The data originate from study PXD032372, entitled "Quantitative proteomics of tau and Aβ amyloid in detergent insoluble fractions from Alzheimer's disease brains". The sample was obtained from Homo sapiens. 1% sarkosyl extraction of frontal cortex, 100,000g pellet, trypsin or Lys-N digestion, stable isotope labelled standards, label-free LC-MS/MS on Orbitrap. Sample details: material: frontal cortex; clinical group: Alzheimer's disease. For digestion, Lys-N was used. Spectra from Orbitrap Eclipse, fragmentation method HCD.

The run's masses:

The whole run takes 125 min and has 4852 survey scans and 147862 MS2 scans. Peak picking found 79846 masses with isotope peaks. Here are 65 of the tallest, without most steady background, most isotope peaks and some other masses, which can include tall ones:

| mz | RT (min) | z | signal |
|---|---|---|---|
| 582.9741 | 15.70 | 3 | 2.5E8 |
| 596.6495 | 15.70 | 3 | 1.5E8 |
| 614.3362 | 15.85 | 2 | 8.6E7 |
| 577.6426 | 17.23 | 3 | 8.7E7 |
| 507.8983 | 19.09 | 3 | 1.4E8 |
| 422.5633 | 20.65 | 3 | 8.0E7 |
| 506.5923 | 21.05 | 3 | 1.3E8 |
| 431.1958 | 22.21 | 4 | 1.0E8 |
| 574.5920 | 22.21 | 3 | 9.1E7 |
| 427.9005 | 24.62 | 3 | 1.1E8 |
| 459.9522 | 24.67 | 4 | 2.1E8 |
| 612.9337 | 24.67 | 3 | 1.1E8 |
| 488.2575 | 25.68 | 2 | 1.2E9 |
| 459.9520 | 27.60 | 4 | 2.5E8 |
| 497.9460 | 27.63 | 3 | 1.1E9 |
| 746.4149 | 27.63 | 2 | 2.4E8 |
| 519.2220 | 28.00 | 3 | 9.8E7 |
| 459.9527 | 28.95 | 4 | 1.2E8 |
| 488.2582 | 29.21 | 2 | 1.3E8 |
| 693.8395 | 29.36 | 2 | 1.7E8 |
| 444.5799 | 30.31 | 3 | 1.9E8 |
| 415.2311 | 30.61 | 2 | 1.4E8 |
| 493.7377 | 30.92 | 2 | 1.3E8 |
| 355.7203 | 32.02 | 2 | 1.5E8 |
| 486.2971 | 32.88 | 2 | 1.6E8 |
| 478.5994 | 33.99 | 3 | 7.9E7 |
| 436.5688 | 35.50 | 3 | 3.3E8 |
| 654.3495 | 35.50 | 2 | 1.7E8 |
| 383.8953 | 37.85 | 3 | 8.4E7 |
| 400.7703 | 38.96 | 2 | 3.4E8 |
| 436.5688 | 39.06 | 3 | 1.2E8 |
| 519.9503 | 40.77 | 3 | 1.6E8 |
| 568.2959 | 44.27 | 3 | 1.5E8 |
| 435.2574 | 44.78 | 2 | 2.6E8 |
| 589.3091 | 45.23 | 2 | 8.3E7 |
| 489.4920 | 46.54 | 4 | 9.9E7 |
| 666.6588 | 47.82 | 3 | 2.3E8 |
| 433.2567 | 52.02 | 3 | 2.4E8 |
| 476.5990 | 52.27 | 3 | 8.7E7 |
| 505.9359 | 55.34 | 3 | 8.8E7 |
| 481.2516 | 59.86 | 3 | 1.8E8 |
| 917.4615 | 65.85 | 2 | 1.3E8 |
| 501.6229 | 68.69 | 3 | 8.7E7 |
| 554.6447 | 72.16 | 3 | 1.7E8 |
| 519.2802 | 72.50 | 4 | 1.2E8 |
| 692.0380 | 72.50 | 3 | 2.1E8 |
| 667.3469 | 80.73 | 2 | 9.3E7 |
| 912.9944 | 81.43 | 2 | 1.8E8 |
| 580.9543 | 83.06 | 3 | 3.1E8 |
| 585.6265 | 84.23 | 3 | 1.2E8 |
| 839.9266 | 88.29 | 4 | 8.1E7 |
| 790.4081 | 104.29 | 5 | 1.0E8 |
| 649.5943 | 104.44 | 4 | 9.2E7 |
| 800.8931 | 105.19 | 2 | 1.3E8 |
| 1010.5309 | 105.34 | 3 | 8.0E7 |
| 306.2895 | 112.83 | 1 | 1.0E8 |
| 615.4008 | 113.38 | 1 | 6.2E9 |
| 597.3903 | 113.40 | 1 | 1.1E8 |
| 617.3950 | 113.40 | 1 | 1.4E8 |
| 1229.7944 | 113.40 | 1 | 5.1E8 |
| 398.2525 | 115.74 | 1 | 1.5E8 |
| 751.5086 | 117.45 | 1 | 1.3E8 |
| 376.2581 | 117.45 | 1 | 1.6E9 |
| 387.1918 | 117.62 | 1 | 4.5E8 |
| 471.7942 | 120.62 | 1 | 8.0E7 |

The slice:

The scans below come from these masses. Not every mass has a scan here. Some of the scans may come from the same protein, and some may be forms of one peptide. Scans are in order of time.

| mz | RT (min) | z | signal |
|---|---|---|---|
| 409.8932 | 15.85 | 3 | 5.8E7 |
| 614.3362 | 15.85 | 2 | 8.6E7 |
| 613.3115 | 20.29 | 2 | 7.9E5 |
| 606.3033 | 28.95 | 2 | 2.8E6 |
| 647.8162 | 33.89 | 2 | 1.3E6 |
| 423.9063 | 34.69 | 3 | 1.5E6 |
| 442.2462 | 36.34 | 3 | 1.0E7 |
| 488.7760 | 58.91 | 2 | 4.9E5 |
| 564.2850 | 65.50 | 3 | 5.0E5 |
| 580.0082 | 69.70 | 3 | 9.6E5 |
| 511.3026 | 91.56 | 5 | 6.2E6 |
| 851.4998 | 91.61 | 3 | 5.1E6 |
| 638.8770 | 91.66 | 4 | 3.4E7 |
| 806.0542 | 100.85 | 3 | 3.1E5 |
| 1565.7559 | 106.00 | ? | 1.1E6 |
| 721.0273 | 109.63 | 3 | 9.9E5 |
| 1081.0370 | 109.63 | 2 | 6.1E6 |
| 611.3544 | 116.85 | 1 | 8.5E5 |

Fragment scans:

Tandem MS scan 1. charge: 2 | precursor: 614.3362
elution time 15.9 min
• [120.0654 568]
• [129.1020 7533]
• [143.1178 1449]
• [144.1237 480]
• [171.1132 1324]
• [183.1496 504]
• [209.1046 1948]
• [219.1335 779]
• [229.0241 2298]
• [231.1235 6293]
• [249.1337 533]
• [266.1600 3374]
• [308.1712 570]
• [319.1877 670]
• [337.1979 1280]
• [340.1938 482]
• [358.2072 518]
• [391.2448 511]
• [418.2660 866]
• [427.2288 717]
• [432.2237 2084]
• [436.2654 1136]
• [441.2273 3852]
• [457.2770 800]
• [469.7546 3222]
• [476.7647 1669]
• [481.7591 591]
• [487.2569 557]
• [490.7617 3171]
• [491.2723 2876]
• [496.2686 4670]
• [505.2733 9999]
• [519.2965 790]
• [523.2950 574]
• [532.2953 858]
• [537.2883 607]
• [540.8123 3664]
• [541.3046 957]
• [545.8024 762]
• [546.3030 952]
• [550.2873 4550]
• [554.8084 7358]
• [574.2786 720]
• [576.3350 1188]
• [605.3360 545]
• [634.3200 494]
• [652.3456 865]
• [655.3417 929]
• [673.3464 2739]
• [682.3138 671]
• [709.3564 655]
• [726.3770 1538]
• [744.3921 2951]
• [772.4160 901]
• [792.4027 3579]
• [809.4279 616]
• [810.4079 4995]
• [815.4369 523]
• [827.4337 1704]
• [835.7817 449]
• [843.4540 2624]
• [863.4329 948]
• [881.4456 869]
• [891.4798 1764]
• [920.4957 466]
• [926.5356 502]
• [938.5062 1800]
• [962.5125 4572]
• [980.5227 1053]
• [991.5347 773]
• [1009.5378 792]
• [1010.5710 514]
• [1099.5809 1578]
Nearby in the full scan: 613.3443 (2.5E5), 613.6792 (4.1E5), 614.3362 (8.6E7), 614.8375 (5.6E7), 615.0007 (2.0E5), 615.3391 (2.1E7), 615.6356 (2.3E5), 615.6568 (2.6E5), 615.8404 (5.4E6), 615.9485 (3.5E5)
Fragment ions:
ion	m/z
y1 +T	120.07
y2 +V	219.13
y4 +KA	418.27
y6 +GT	576.34
y8 +SE	792.40
y9 +V	891.48
y10 +A	962.51
y10++	481.76
y11 +H	1099.58
y11++	550.29
b2 +KH	266.16
b3 +A	337.20
b4 +V	436.27
b5 +S	523.30
b6 +E	652.35
b7 +G	709.36
b8 +T	810.41
b9 +K	938.51
b9++	469.75
b10 +A	1009.54
b10++	505.27
b11++ +V	554.81
b2-NH3	249.13
b3-H2O	319.19
b9-H2O	920.50
b10-H2O	991.53
b10-H2O++	496.27
b11-H2O++	545.80
parent-H2O++	605.34
int(AV-CO)	143.12
int(AV)	171.11
int(HA)	209.10
int(HAV)	308.17
int(GTKA)	358.21
b11-H2O++ isotope	546.30
Assignment: KHAVSEGTKAVT, very strong, 99%

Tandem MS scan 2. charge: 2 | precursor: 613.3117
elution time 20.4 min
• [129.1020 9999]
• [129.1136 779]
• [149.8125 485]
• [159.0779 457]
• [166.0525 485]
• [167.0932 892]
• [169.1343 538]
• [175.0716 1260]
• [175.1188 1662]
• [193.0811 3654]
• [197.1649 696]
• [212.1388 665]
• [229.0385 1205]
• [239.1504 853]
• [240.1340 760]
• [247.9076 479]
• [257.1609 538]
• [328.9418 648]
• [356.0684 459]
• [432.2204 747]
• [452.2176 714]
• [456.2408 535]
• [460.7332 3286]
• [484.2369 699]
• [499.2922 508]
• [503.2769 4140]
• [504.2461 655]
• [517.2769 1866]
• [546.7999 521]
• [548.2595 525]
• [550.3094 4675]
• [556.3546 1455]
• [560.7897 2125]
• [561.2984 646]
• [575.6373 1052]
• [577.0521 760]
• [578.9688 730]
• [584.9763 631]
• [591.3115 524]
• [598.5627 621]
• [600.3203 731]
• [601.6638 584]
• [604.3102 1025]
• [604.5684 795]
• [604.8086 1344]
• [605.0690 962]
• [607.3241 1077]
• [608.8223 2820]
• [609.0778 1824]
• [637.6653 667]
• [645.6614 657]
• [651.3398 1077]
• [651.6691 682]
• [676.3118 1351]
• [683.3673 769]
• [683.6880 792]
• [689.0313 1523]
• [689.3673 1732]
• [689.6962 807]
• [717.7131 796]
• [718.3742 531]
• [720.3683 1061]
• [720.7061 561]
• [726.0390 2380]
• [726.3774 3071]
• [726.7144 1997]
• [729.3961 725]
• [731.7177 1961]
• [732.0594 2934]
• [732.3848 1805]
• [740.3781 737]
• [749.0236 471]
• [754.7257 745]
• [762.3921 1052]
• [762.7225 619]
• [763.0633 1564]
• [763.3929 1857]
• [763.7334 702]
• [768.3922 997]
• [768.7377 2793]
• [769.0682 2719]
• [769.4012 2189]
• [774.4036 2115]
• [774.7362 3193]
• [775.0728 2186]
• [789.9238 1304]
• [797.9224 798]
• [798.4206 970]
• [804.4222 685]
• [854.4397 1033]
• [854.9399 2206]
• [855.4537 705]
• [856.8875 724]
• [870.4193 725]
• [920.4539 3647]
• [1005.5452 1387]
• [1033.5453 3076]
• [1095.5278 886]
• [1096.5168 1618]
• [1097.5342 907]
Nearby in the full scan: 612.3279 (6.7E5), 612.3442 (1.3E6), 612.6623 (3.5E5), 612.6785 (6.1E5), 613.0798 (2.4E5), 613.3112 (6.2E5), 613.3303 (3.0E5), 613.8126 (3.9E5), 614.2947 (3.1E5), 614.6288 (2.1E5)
Fragment ions:
ion	m/z
y2 +SS	193.08
y7	676.31
y10 +QVH[+57.0215]	1097.53
b2 +KQ	257.16
b4 +VH[+57.0215]	550.31
b6 +PD	762.39
b7++ +T	432.22
b8 +G	920.45
b8++	460.73
b9 +I	1033.55
b9++	517.28
b10++ +S	560.79
y2-H2O	175.07
b2-H2O	239.15
b2-NH3	240.13
b8-NH3++	452.22
a9	1005.55
parent-H2O++	604.31
parent-NH3++	604.81
int(PDTGI)	484.24
Assignment: KQVH[+57.0215]PDTGISS, moderate, 75%

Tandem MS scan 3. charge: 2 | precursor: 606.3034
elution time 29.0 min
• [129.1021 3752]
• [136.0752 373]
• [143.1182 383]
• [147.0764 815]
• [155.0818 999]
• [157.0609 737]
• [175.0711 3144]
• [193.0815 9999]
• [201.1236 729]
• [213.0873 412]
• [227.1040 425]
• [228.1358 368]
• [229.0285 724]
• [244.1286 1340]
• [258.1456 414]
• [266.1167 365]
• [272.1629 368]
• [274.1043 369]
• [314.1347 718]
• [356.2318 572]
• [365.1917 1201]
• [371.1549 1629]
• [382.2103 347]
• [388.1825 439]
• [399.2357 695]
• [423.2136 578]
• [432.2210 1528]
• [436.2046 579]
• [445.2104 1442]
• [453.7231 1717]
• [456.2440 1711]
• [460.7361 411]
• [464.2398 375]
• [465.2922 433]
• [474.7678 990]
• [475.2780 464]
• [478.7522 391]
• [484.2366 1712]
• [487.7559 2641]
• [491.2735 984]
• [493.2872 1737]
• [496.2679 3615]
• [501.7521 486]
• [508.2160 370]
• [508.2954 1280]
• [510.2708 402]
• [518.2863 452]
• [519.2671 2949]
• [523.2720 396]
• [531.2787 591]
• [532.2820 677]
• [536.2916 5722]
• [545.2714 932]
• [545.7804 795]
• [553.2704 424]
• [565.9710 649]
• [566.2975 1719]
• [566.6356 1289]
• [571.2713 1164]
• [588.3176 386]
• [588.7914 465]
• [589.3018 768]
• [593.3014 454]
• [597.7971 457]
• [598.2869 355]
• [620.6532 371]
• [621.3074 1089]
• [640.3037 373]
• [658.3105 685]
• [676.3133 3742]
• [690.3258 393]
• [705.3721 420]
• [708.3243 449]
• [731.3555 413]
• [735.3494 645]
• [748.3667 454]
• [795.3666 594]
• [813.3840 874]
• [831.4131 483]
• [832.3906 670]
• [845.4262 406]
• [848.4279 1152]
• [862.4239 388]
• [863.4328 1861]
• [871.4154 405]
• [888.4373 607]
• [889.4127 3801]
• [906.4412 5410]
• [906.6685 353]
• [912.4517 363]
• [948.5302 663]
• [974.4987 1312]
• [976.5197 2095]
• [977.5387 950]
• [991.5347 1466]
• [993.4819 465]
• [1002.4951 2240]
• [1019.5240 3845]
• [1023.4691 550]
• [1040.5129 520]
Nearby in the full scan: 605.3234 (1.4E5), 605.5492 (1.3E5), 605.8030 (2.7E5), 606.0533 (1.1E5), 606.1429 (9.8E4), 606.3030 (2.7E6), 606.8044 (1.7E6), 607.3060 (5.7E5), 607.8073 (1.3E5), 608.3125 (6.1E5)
Fragment ions:
ion	m/z
y2 +SS	193.08
y5 +TGI	464.24
y7 +PD	676.31
y8 +H	813.38
y9 +V	912.45
y10 +Q	1040.51
b3 +[+43.0058]-KQV	399.24
b4 +H	536.29
b6 +PD	748.37
b8 +TG	906.44
b8++	453.72
b9 +I	1019.52
b9++	510.27
y2-H2O	175.07
y7-H2O	658.31
y8-H2O	795.37
y10-NH3	1023.47
b3-NH3	382.21
b4-H2O	518.29
b4-NH3	519.27
b6-NH3	731.36
b7-H2O	831.41
b7-NH3	832.39
b8-H2O	888.44
b8-NH3	889.41
b8-NH3++	445.21
b9-NH3	1002.50
b9-NH3++	501.75
b10-NH3++	545.27
a4	508.30
a9	991.53
parent-NH3++	597.80
int(IS)	201.12
int(PD)	213.09
int(QV)	228.14
int(GIS)	258.15
int(DTG)	274.10
int(PDT)	314.13
int(QVH)	365.19
int(PDTG)	371.15
int(PDTGI)	484.24
int(PDTGIS)	571.27
Assignment: [+43.0058]-KQVHPDTGISS, moderate, 70%; K[+43.0058]QVHPDTGISS, very weak, 15%
The site of the modification is ambiguous.

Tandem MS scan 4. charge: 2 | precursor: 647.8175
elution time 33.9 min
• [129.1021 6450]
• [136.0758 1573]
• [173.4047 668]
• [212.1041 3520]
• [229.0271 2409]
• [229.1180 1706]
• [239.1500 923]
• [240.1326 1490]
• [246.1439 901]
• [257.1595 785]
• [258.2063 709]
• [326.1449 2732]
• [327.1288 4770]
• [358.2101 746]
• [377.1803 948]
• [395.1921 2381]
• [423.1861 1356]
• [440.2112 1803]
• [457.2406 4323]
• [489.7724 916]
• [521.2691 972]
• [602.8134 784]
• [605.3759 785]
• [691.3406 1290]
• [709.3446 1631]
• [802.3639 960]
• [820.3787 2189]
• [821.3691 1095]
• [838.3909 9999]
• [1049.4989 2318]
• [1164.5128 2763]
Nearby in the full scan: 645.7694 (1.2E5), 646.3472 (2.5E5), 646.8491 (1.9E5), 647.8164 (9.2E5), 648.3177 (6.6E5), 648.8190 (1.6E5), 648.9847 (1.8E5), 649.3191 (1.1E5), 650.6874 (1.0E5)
Fragment ions:
ion	m/z
y2 +NL	246.14
y4 +PN	457.24
b2 +KQ	257.16
b3 +T	358.21
b4 +Y	521.27
b6 +ST	709.34
b7 +E	838.39
b9 +PN	1049.50
y2-NH3	229.12
y4-NH3	440.21
b2-H2O	239.15
b2-NH3	240.13
b6-H2O	691.34
b7-H2O	820.38
b7-NH3	821.37
int(PN)	212.10
int(PNN)	326.14
Imm-Y	136.08
Assignment: KQTYSTEPNNL, very strong, 99%

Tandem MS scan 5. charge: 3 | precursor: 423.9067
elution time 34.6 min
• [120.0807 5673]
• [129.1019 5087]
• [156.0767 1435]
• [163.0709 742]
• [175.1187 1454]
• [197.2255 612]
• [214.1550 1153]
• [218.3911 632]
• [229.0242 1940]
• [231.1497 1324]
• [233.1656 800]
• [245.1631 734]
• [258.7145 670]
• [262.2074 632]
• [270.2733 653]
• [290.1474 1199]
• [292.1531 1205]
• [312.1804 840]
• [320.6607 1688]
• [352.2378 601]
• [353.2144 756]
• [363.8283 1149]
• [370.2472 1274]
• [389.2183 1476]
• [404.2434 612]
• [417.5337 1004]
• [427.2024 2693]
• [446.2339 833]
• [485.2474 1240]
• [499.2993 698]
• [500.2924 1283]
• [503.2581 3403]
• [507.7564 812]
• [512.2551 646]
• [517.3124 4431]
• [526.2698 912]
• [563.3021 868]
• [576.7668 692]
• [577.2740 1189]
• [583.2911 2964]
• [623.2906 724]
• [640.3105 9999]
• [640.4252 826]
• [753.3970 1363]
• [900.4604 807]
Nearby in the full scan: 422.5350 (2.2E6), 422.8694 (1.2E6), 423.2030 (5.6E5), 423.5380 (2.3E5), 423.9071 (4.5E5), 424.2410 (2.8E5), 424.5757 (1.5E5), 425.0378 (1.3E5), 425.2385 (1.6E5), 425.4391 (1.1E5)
Fragment ions:
ion	m/z
y1 +H	156.08
y2 +R	312.18
y3 +D	427.20
y4 +V	526.27
y5 +G	583.29
y5++	292.15
y6 +G	640.31
y6++	320.66
y7 +L	753.40
y8 +F	900.46
b3 +KQL	370.25
b4 +F	517.31
y6-NH3	623.29
b2-H2O++	120.08
b3-H2O	352.24
b3-NH3	353.21
b4-H2O	499.30
b4-NH3	500.29
int(QLF)	389.22
Assignment: KQLFLGGVDRH, very strong, 99%

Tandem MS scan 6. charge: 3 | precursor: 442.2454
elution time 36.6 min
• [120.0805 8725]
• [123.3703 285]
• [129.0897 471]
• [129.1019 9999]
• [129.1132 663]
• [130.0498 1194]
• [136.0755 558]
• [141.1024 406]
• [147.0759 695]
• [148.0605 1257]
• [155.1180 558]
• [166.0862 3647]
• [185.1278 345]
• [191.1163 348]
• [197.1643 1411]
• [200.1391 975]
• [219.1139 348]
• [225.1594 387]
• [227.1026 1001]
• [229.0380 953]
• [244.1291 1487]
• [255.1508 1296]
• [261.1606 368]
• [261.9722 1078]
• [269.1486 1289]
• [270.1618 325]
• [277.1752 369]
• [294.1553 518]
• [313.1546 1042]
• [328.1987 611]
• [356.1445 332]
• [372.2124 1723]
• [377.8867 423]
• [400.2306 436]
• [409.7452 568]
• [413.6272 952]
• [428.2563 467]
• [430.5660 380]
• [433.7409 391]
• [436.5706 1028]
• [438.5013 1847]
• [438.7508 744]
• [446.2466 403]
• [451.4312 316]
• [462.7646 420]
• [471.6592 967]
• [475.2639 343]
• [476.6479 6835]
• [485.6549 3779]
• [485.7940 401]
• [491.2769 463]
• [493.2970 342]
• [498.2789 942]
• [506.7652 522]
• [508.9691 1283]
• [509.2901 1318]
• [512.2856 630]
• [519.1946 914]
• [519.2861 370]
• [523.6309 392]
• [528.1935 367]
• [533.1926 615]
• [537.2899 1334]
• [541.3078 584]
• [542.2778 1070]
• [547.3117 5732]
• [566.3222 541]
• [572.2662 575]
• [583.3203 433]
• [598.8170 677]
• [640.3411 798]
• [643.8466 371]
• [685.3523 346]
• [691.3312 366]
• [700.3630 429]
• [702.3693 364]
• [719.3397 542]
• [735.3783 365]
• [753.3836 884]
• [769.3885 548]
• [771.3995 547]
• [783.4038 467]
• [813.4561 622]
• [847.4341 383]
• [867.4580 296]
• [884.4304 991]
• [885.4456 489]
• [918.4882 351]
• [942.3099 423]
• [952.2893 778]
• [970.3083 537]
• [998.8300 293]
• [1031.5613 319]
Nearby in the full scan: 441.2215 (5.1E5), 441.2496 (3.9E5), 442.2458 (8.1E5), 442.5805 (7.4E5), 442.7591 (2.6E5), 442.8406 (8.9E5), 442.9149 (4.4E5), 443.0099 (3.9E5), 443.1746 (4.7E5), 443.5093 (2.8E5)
Fragment ions:
ion	m/z
y1 +F	166.09
y2 +F	313.15
y4 +KA	512.29
y5 +A	583.32
y6 +G	640.34
y7 +E	769.39
y8 +D	884.43
y9++ +K	506.77
y10++ +A	542.28
y11++ +I	598.82
b8	813.46
b2-NH3	225.16
b5-NH3++	270.16
b9-NH3++	462.76
b10-NH3++	498.28
parent-NH3+++	436.57
int(GAKA)	328.20
Imm-F	120.08
Assignment: KIAKDEGAKAFF, very strong, 99%

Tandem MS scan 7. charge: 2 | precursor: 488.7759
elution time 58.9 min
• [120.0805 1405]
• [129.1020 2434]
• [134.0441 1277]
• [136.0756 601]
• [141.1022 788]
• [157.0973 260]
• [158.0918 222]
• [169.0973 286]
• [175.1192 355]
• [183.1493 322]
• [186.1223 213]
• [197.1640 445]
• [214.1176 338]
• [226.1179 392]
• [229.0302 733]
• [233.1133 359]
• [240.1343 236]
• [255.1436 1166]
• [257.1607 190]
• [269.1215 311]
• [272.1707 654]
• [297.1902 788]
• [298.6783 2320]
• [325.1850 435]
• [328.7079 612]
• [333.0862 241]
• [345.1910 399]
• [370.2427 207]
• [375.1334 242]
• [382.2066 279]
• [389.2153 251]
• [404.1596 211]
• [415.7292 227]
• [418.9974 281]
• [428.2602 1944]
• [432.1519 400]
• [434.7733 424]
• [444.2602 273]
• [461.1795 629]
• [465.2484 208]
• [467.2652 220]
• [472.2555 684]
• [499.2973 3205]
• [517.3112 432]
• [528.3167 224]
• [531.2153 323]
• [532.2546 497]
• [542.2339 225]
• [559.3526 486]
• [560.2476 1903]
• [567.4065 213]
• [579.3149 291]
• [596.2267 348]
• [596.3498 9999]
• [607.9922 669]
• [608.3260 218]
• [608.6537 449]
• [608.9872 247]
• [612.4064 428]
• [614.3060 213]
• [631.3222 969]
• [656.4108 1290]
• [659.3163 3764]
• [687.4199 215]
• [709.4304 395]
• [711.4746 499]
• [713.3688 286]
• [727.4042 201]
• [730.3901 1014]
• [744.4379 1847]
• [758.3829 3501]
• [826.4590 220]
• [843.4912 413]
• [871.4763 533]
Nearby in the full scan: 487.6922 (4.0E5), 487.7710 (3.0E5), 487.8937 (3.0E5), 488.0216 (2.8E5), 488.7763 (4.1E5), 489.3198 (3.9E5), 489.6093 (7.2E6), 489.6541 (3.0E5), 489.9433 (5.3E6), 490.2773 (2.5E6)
Relative to scan 5, this peptide measures about 293.16 Da lighter. Shared peaks include scan 5's b3 and b4. Moved by the same mass: that scan's y3 to 134.04 (y1 here), y4 to 233.11 (y2 here).
Fragment ions:
ion	m/z
y1 +D	134.04
y2 +V	233.11
b2 +KQ	257.16
b3 +L	370.24
b4 +F	517.31
b6 +LG	687.42
b7 +G	744.44
b2-NH3	240.13
b4-H2O	499.30
b7-NH3	727.40
Imm-F	120.08
Assignment: KQLFLGGVD, weak, 60%; KQIFLGGVD, very weak, 35%
The I/L forms fit the peaks equally well.
Likely co-fragmented peptide: KGC[+57.0215]DVVVIPAGVPR, charge 3, m/z 489.61; its peaks: y1 175.12, b2 186.12, y2 272.17, y4 428.26, b4 461.18, b5 560.25, y6 596.35, b6 659.32, y7 709.43, b7 758.38

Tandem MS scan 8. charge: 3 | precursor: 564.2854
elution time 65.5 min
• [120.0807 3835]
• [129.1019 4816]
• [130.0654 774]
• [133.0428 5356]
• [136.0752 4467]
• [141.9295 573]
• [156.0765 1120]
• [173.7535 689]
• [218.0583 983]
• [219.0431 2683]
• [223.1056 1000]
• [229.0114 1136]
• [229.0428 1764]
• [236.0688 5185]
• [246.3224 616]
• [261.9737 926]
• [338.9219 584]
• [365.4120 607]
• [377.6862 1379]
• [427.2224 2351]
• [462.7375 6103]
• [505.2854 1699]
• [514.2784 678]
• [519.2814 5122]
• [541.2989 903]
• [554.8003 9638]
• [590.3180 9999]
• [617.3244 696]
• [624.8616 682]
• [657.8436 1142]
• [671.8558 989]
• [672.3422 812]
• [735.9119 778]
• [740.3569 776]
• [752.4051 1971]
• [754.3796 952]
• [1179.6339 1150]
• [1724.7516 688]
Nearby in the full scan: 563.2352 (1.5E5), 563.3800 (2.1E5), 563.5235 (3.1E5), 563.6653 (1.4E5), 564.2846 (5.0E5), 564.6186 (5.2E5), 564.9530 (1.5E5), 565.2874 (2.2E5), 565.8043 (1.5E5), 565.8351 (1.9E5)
Fragment ions:
ion	m/z
y2 +C[+57.0215]G	236.07
b7	754.38
b7++	377.69
b8++ +V	427.22
b9++ +A	462.74
b10++ +L	519.28
b11++ +A	554.80
b12 +A	1179.63
b12++	590.32
b13++ +Y	671.86
y2-H2O	218.06
Imm-C(cam)	133.04
Imm-Y	136.08
Assignment: KGVTAC[+57.0215]HVALAAYLC[+57.0215]G, very strong, 99%

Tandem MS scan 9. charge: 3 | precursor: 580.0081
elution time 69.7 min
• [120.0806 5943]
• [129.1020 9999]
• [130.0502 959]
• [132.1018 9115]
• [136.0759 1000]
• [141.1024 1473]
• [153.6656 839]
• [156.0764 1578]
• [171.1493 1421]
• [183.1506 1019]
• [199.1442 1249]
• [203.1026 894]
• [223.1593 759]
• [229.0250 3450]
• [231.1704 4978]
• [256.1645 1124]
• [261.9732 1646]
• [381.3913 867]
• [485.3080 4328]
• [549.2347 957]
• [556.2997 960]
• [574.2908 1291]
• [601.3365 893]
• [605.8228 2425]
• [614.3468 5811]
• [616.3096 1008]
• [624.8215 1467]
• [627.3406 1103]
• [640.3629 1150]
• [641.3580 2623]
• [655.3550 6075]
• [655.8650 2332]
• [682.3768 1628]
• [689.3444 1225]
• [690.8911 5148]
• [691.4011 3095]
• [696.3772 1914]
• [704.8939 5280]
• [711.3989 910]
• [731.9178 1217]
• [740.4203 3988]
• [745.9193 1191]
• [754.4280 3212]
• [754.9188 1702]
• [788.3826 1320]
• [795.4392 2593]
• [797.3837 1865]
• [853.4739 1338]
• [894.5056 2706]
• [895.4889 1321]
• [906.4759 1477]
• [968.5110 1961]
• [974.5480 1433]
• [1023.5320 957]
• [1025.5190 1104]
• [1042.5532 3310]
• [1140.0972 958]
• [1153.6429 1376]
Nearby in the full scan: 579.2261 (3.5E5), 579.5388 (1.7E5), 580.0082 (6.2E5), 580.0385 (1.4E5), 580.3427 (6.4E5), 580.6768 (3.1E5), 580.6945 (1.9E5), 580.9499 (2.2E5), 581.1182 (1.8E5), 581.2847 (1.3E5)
Fragment ions:
ion	m/z
y1 +I	132.10
y2 +V	231.17
b5	485.31
b6 +E	614.35
b7 +P	711.40
b9 +AA	853.47
b10 +D	968.51
b11 +G	1025.52
b12 +K	1153.64
b13++ +G	605.82
b14++ +V	655.36
b15++ +V	704.89
b16++ +V	754.43
b15-NH3++	696.38
b16-NH3++	745.92
b17-NH3++	795.44
int(VGV)	256.16
Assignment: KTVGVEPAADGKGVVVVI, very strong, 99%

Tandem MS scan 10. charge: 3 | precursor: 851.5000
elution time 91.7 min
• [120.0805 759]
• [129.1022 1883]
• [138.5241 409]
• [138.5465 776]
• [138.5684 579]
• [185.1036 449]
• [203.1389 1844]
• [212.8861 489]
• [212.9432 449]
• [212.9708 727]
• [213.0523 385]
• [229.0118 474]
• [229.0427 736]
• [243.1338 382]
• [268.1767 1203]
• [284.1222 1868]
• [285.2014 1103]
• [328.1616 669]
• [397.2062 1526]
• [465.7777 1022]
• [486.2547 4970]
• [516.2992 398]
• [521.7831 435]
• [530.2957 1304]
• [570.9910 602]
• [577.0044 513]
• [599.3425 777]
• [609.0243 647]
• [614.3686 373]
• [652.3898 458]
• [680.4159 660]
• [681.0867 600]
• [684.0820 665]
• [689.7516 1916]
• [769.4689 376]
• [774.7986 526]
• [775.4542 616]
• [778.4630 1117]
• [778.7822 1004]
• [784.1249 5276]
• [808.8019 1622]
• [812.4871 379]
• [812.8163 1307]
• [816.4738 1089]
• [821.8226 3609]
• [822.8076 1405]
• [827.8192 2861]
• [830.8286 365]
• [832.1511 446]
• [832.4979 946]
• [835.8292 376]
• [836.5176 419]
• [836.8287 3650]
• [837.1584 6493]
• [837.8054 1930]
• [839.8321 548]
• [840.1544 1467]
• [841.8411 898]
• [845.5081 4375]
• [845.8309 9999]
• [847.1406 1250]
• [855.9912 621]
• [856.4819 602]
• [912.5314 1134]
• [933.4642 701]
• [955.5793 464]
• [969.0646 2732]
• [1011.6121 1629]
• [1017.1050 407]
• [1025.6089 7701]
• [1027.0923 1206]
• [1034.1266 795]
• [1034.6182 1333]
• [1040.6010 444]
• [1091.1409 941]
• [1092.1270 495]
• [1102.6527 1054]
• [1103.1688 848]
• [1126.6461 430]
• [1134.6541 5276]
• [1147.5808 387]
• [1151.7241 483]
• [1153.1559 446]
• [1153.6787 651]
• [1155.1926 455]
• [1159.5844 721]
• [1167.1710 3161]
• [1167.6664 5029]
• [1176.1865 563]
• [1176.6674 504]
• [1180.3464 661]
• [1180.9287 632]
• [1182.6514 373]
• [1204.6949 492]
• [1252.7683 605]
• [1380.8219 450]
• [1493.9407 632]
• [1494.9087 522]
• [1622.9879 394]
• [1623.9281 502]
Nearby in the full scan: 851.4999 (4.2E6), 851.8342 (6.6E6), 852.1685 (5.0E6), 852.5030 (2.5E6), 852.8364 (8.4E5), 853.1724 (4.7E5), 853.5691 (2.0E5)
Fragment ions:
ion	m/z
y2 +LA	203.14
y5 +PGE	486.25
y6 +L	599.34
y11	1151.72
y12 +T	1252.77
y13 +Q	1380.82
y19++	1040.60
y20++ +T	1091.14
y21++ +S	1134.65
y22+++ +R	808.80
b2 +KR	285.20
b8++	465.78
b9++ +E	530.30
b18++	1034.13
b2-NH3	268.18
b8-H2O	912.53
b9-NH3++	521.78
b15-NH3++	855.99
b17-NH3++	969.06
b18-NH3++	1025.61
b20-NH3++	1102.65
b21-NH3++	1167.17
parent-H2O+++	845.51
parent-NH3+++	845.83
int(PGE)	284.12
int(LPGE)	397.21
b21-NH3++ isotope	1167.67
Assignment: KRSTITSREIQTAVRLLLPGELA, very strong, 99%

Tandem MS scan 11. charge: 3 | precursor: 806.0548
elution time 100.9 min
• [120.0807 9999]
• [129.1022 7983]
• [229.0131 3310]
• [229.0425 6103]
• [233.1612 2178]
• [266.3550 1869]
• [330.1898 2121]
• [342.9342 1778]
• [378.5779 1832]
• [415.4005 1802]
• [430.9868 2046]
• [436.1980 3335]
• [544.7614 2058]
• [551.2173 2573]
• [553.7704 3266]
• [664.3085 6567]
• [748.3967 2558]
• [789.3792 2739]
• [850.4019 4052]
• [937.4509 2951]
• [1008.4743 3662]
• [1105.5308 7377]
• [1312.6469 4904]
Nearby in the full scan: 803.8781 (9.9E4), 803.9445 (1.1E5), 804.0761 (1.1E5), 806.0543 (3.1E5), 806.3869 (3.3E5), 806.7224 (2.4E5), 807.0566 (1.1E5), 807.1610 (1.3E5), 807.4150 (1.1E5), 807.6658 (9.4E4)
Fragment ions:
ion	m/z
y3 +TC[+57.0215]R	436.20
y4 +D	551.22
y5 +L	664.31
y7 +SV	850.40
y9 +GT	1008.47
y10 +P	1105.53
b7	789.38
y10-NH3++	544.76
Imm-F	120.08
Assignment: KEAPFSEFFLDPGTSVLDTC[+57.0215]R, strong, 90%

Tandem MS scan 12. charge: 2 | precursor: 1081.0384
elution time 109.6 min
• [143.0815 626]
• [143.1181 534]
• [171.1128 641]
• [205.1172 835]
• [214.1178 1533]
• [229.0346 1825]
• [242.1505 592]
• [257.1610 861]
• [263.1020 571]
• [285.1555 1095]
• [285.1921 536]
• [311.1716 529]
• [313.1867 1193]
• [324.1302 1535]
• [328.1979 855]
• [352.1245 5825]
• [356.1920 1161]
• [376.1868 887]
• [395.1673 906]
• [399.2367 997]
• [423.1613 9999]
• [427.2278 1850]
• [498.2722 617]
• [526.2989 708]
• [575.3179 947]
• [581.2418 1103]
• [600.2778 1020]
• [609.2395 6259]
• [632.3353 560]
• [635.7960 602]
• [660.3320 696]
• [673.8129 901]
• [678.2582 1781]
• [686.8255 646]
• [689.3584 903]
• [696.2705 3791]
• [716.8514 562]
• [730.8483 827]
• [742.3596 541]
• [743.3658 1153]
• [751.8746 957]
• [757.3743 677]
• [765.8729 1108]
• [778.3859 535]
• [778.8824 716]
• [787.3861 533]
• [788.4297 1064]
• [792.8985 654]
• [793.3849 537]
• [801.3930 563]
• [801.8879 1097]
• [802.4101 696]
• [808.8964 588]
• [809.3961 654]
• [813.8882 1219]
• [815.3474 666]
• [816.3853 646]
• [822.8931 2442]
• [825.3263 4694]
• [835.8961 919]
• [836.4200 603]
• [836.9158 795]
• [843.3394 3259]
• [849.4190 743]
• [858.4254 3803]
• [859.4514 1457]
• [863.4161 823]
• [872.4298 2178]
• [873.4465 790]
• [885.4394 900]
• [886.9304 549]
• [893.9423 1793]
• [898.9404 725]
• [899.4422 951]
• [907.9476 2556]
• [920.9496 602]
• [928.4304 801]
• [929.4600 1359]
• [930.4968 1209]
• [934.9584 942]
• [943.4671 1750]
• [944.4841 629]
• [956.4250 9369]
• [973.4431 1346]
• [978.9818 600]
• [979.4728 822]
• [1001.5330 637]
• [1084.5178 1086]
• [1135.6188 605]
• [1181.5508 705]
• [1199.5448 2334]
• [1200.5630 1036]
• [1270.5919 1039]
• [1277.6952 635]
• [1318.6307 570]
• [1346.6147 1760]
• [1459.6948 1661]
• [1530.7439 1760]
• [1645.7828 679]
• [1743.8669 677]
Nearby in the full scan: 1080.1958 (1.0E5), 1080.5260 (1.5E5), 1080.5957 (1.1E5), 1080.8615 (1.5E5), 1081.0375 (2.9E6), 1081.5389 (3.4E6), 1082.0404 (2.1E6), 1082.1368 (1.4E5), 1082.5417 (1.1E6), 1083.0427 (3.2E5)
Fragment ions:
ion	m/z
y2 +VS	205.12
b3 +[+42.0106]-GDH	352.12
b4 +A	423.16
b5 +W	609.24
b6 +S	696.27
b7 +F	843.34
b8 +L	956.43
b9 +K	1084.52
b10 +D	1199.54
b10++	600.28
b11 +F	1346.61
b11++	673.81
b12 +L	1459.69
b13 +A	1530.74
b13++	765.87
b15++ +GG	822.89
b16 +V	1743.87
b16++	872.43
b17++ +A	907.95
b18++ +A	943.47
b19++ +A	978.98
b6-H2O	678.26
b7-H2O	825.33
b10-H2O	1181.55
b15-H2O++	813.89
b16-H2O++	863.42
b17-H2O++	898.94
b17-NH3++	899.44
b18-NH3++	934.96
a3	324.13
a4	395.17
a5	581.24
a7	815.35
a8	928.43
int(AA)	143.08
int(VA-CO)	143.12
int(VA)	171.11
int(GGV)	214.12
int(LAG)	242.15
int(DF)	263.10
int(AGGV)	285.16
int(VAAA)	313.19
int(DFL)	376.19
Assignment: [+42.0106]-GDHAWSFLKDFLAGGVAAAVS, very strong, 99%

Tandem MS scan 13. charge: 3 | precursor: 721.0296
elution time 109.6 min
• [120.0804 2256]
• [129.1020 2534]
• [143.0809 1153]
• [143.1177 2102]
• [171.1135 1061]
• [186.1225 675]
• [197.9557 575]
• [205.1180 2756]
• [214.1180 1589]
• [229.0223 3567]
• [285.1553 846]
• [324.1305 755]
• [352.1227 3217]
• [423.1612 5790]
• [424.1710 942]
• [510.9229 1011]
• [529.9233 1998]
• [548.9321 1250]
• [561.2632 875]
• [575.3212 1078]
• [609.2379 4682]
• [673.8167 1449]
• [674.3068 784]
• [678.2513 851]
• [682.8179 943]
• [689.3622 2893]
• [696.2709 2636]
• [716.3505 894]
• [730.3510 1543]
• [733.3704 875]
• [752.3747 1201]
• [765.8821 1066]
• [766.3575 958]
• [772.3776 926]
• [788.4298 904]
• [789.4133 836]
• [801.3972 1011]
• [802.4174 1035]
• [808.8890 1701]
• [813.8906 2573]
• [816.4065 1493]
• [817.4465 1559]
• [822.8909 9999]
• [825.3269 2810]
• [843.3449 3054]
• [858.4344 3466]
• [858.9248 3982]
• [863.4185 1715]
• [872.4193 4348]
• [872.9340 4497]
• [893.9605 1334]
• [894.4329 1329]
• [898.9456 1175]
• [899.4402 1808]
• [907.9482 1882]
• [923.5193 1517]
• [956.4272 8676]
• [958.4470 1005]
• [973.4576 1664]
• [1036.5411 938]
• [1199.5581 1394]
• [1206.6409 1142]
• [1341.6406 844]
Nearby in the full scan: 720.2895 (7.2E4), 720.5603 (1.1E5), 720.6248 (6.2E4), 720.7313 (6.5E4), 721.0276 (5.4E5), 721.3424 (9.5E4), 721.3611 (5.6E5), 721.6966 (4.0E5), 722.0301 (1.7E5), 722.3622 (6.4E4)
The same neutral mass as scan 12, in a different charge state and at about the same time. The peaks in common include that scan's b8, b10, b11++, b13++, b15++, b16++, b17++ and y2.
Fragment ions:
ion	m/z
y2 +VS	205.12
b3 +[+42.0106]-GDH	352.12
b4 +A	423.16
b5 +W	609.24
b6 +S	696.27
b7 +F	843.34
b8 +L	956.43
b10 +KD	1199.56
b11++ +F	673.82
b12++ +L	730.35
b13++ +A	765.88
b15++ +GG	822.89
b16++ +V	872.42
b17++ +A	907.95
b6-H2O	678.25
b7-H2O	825.33
b15-H2O++	813.89
b16-H2O++	863.42
b17-H2O++	898.95
b17-NH3++	899.44
a3	324.13
int(AA)	143.08
int(VA-CO)	143.12
int(VA)	171.11
int(GGV)	214.12
int(AGGV)	285.16
Imm-F	120.08
Assignment: [+42.0106]-GDHAWSFLKDFLAGGVAAAVS, very strong, 99%

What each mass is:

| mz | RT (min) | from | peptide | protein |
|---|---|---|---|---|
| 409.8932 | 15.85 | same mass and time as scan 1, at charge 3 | KHAVSEGTKAVT | H2BC5 (or a close relative) |
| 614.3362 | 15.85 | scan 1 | KHAVSEGTKAVT | H2BC5 (or a close relative) |
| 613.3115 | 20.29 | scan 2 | KQVH[+57.0215]PDTGISS (uncertain) | H2BC5 (or a close relative), if the peptide is right |
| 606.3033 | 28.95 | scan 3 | [+43.0058]-KQVHPDTGISS (site uncertain) | H2BC5 (or a close relative) |
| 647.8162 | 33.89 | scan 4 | KQTYSTEPNNL | RPL28 |
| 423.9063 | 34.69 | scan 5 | KQLFLGGVDRH | SLC25A4 |
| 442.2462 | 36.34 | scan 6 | KIAKDEGAKAFF | SLC25A4 |
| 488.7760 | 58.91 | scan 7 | KQLFLGGVD (I or L uncertain) | SLC25A4 (or a close relative) |
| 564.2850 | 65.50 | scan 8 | KGVTAC[+57.0215]HVALAAYLC[+57.0215]G | TST |
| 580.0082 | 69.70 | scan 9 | KTVGVEPAADGKGVVVVI | RPL28 |
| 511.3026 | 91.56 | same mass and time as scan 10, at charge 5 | KRSTITSREIQTAVRLLLPGELA | H2BC5 (or a close relative) |
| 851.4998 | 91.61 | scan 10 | KRSTITSREIQTAVRLLLPGELA | H2BC5 (or a close relative) |
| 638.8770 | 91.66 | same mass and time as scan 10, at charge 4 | KRSTITSREIQTAVRLLLPGELA | H2BC5 (or a close relative) |
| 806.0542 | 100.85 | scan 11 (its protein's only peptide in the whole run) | KEAPFSEFFLDPGTSVLDTC[+57.0215]R | YARS2 (rests on one peptide) |
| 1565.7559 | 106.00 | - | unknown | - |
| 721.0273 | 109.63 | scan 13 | [+42.0106]-GDHAWSFLKDFLAGGVAAAVS | SLC25A4 |
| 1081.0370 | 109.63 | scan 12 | [+42.0106]-GDHAWSFLKDFLAGGVAAAVS | SLC25A4 |
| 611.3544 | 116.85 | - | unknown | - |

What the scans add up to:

- Scans 1, 3 and 10: 3 peptides of Histone H2B type 1-D (H2BC5, P58876). These scans cover residues 47-57 and 86-120 of its 126 residues. Each could also come from a close relative. Scan 2 may belong here too.
- Scans 4 and 9: 2 peptides of Large ribosomal subunit protein eL28 (RPL28, P46779). These scans cover residues 22-32 and 47-64 of its 137 residues.
- Scans 5, 6, 7, 12 and 13: 4 peptides of ADP/ATP translocase 1 (SLC25A4, P12235). These scans cover residues 2-22, 96-106 and 260-271 of its 298 residues. 1 of the peptides could also come from a close relative.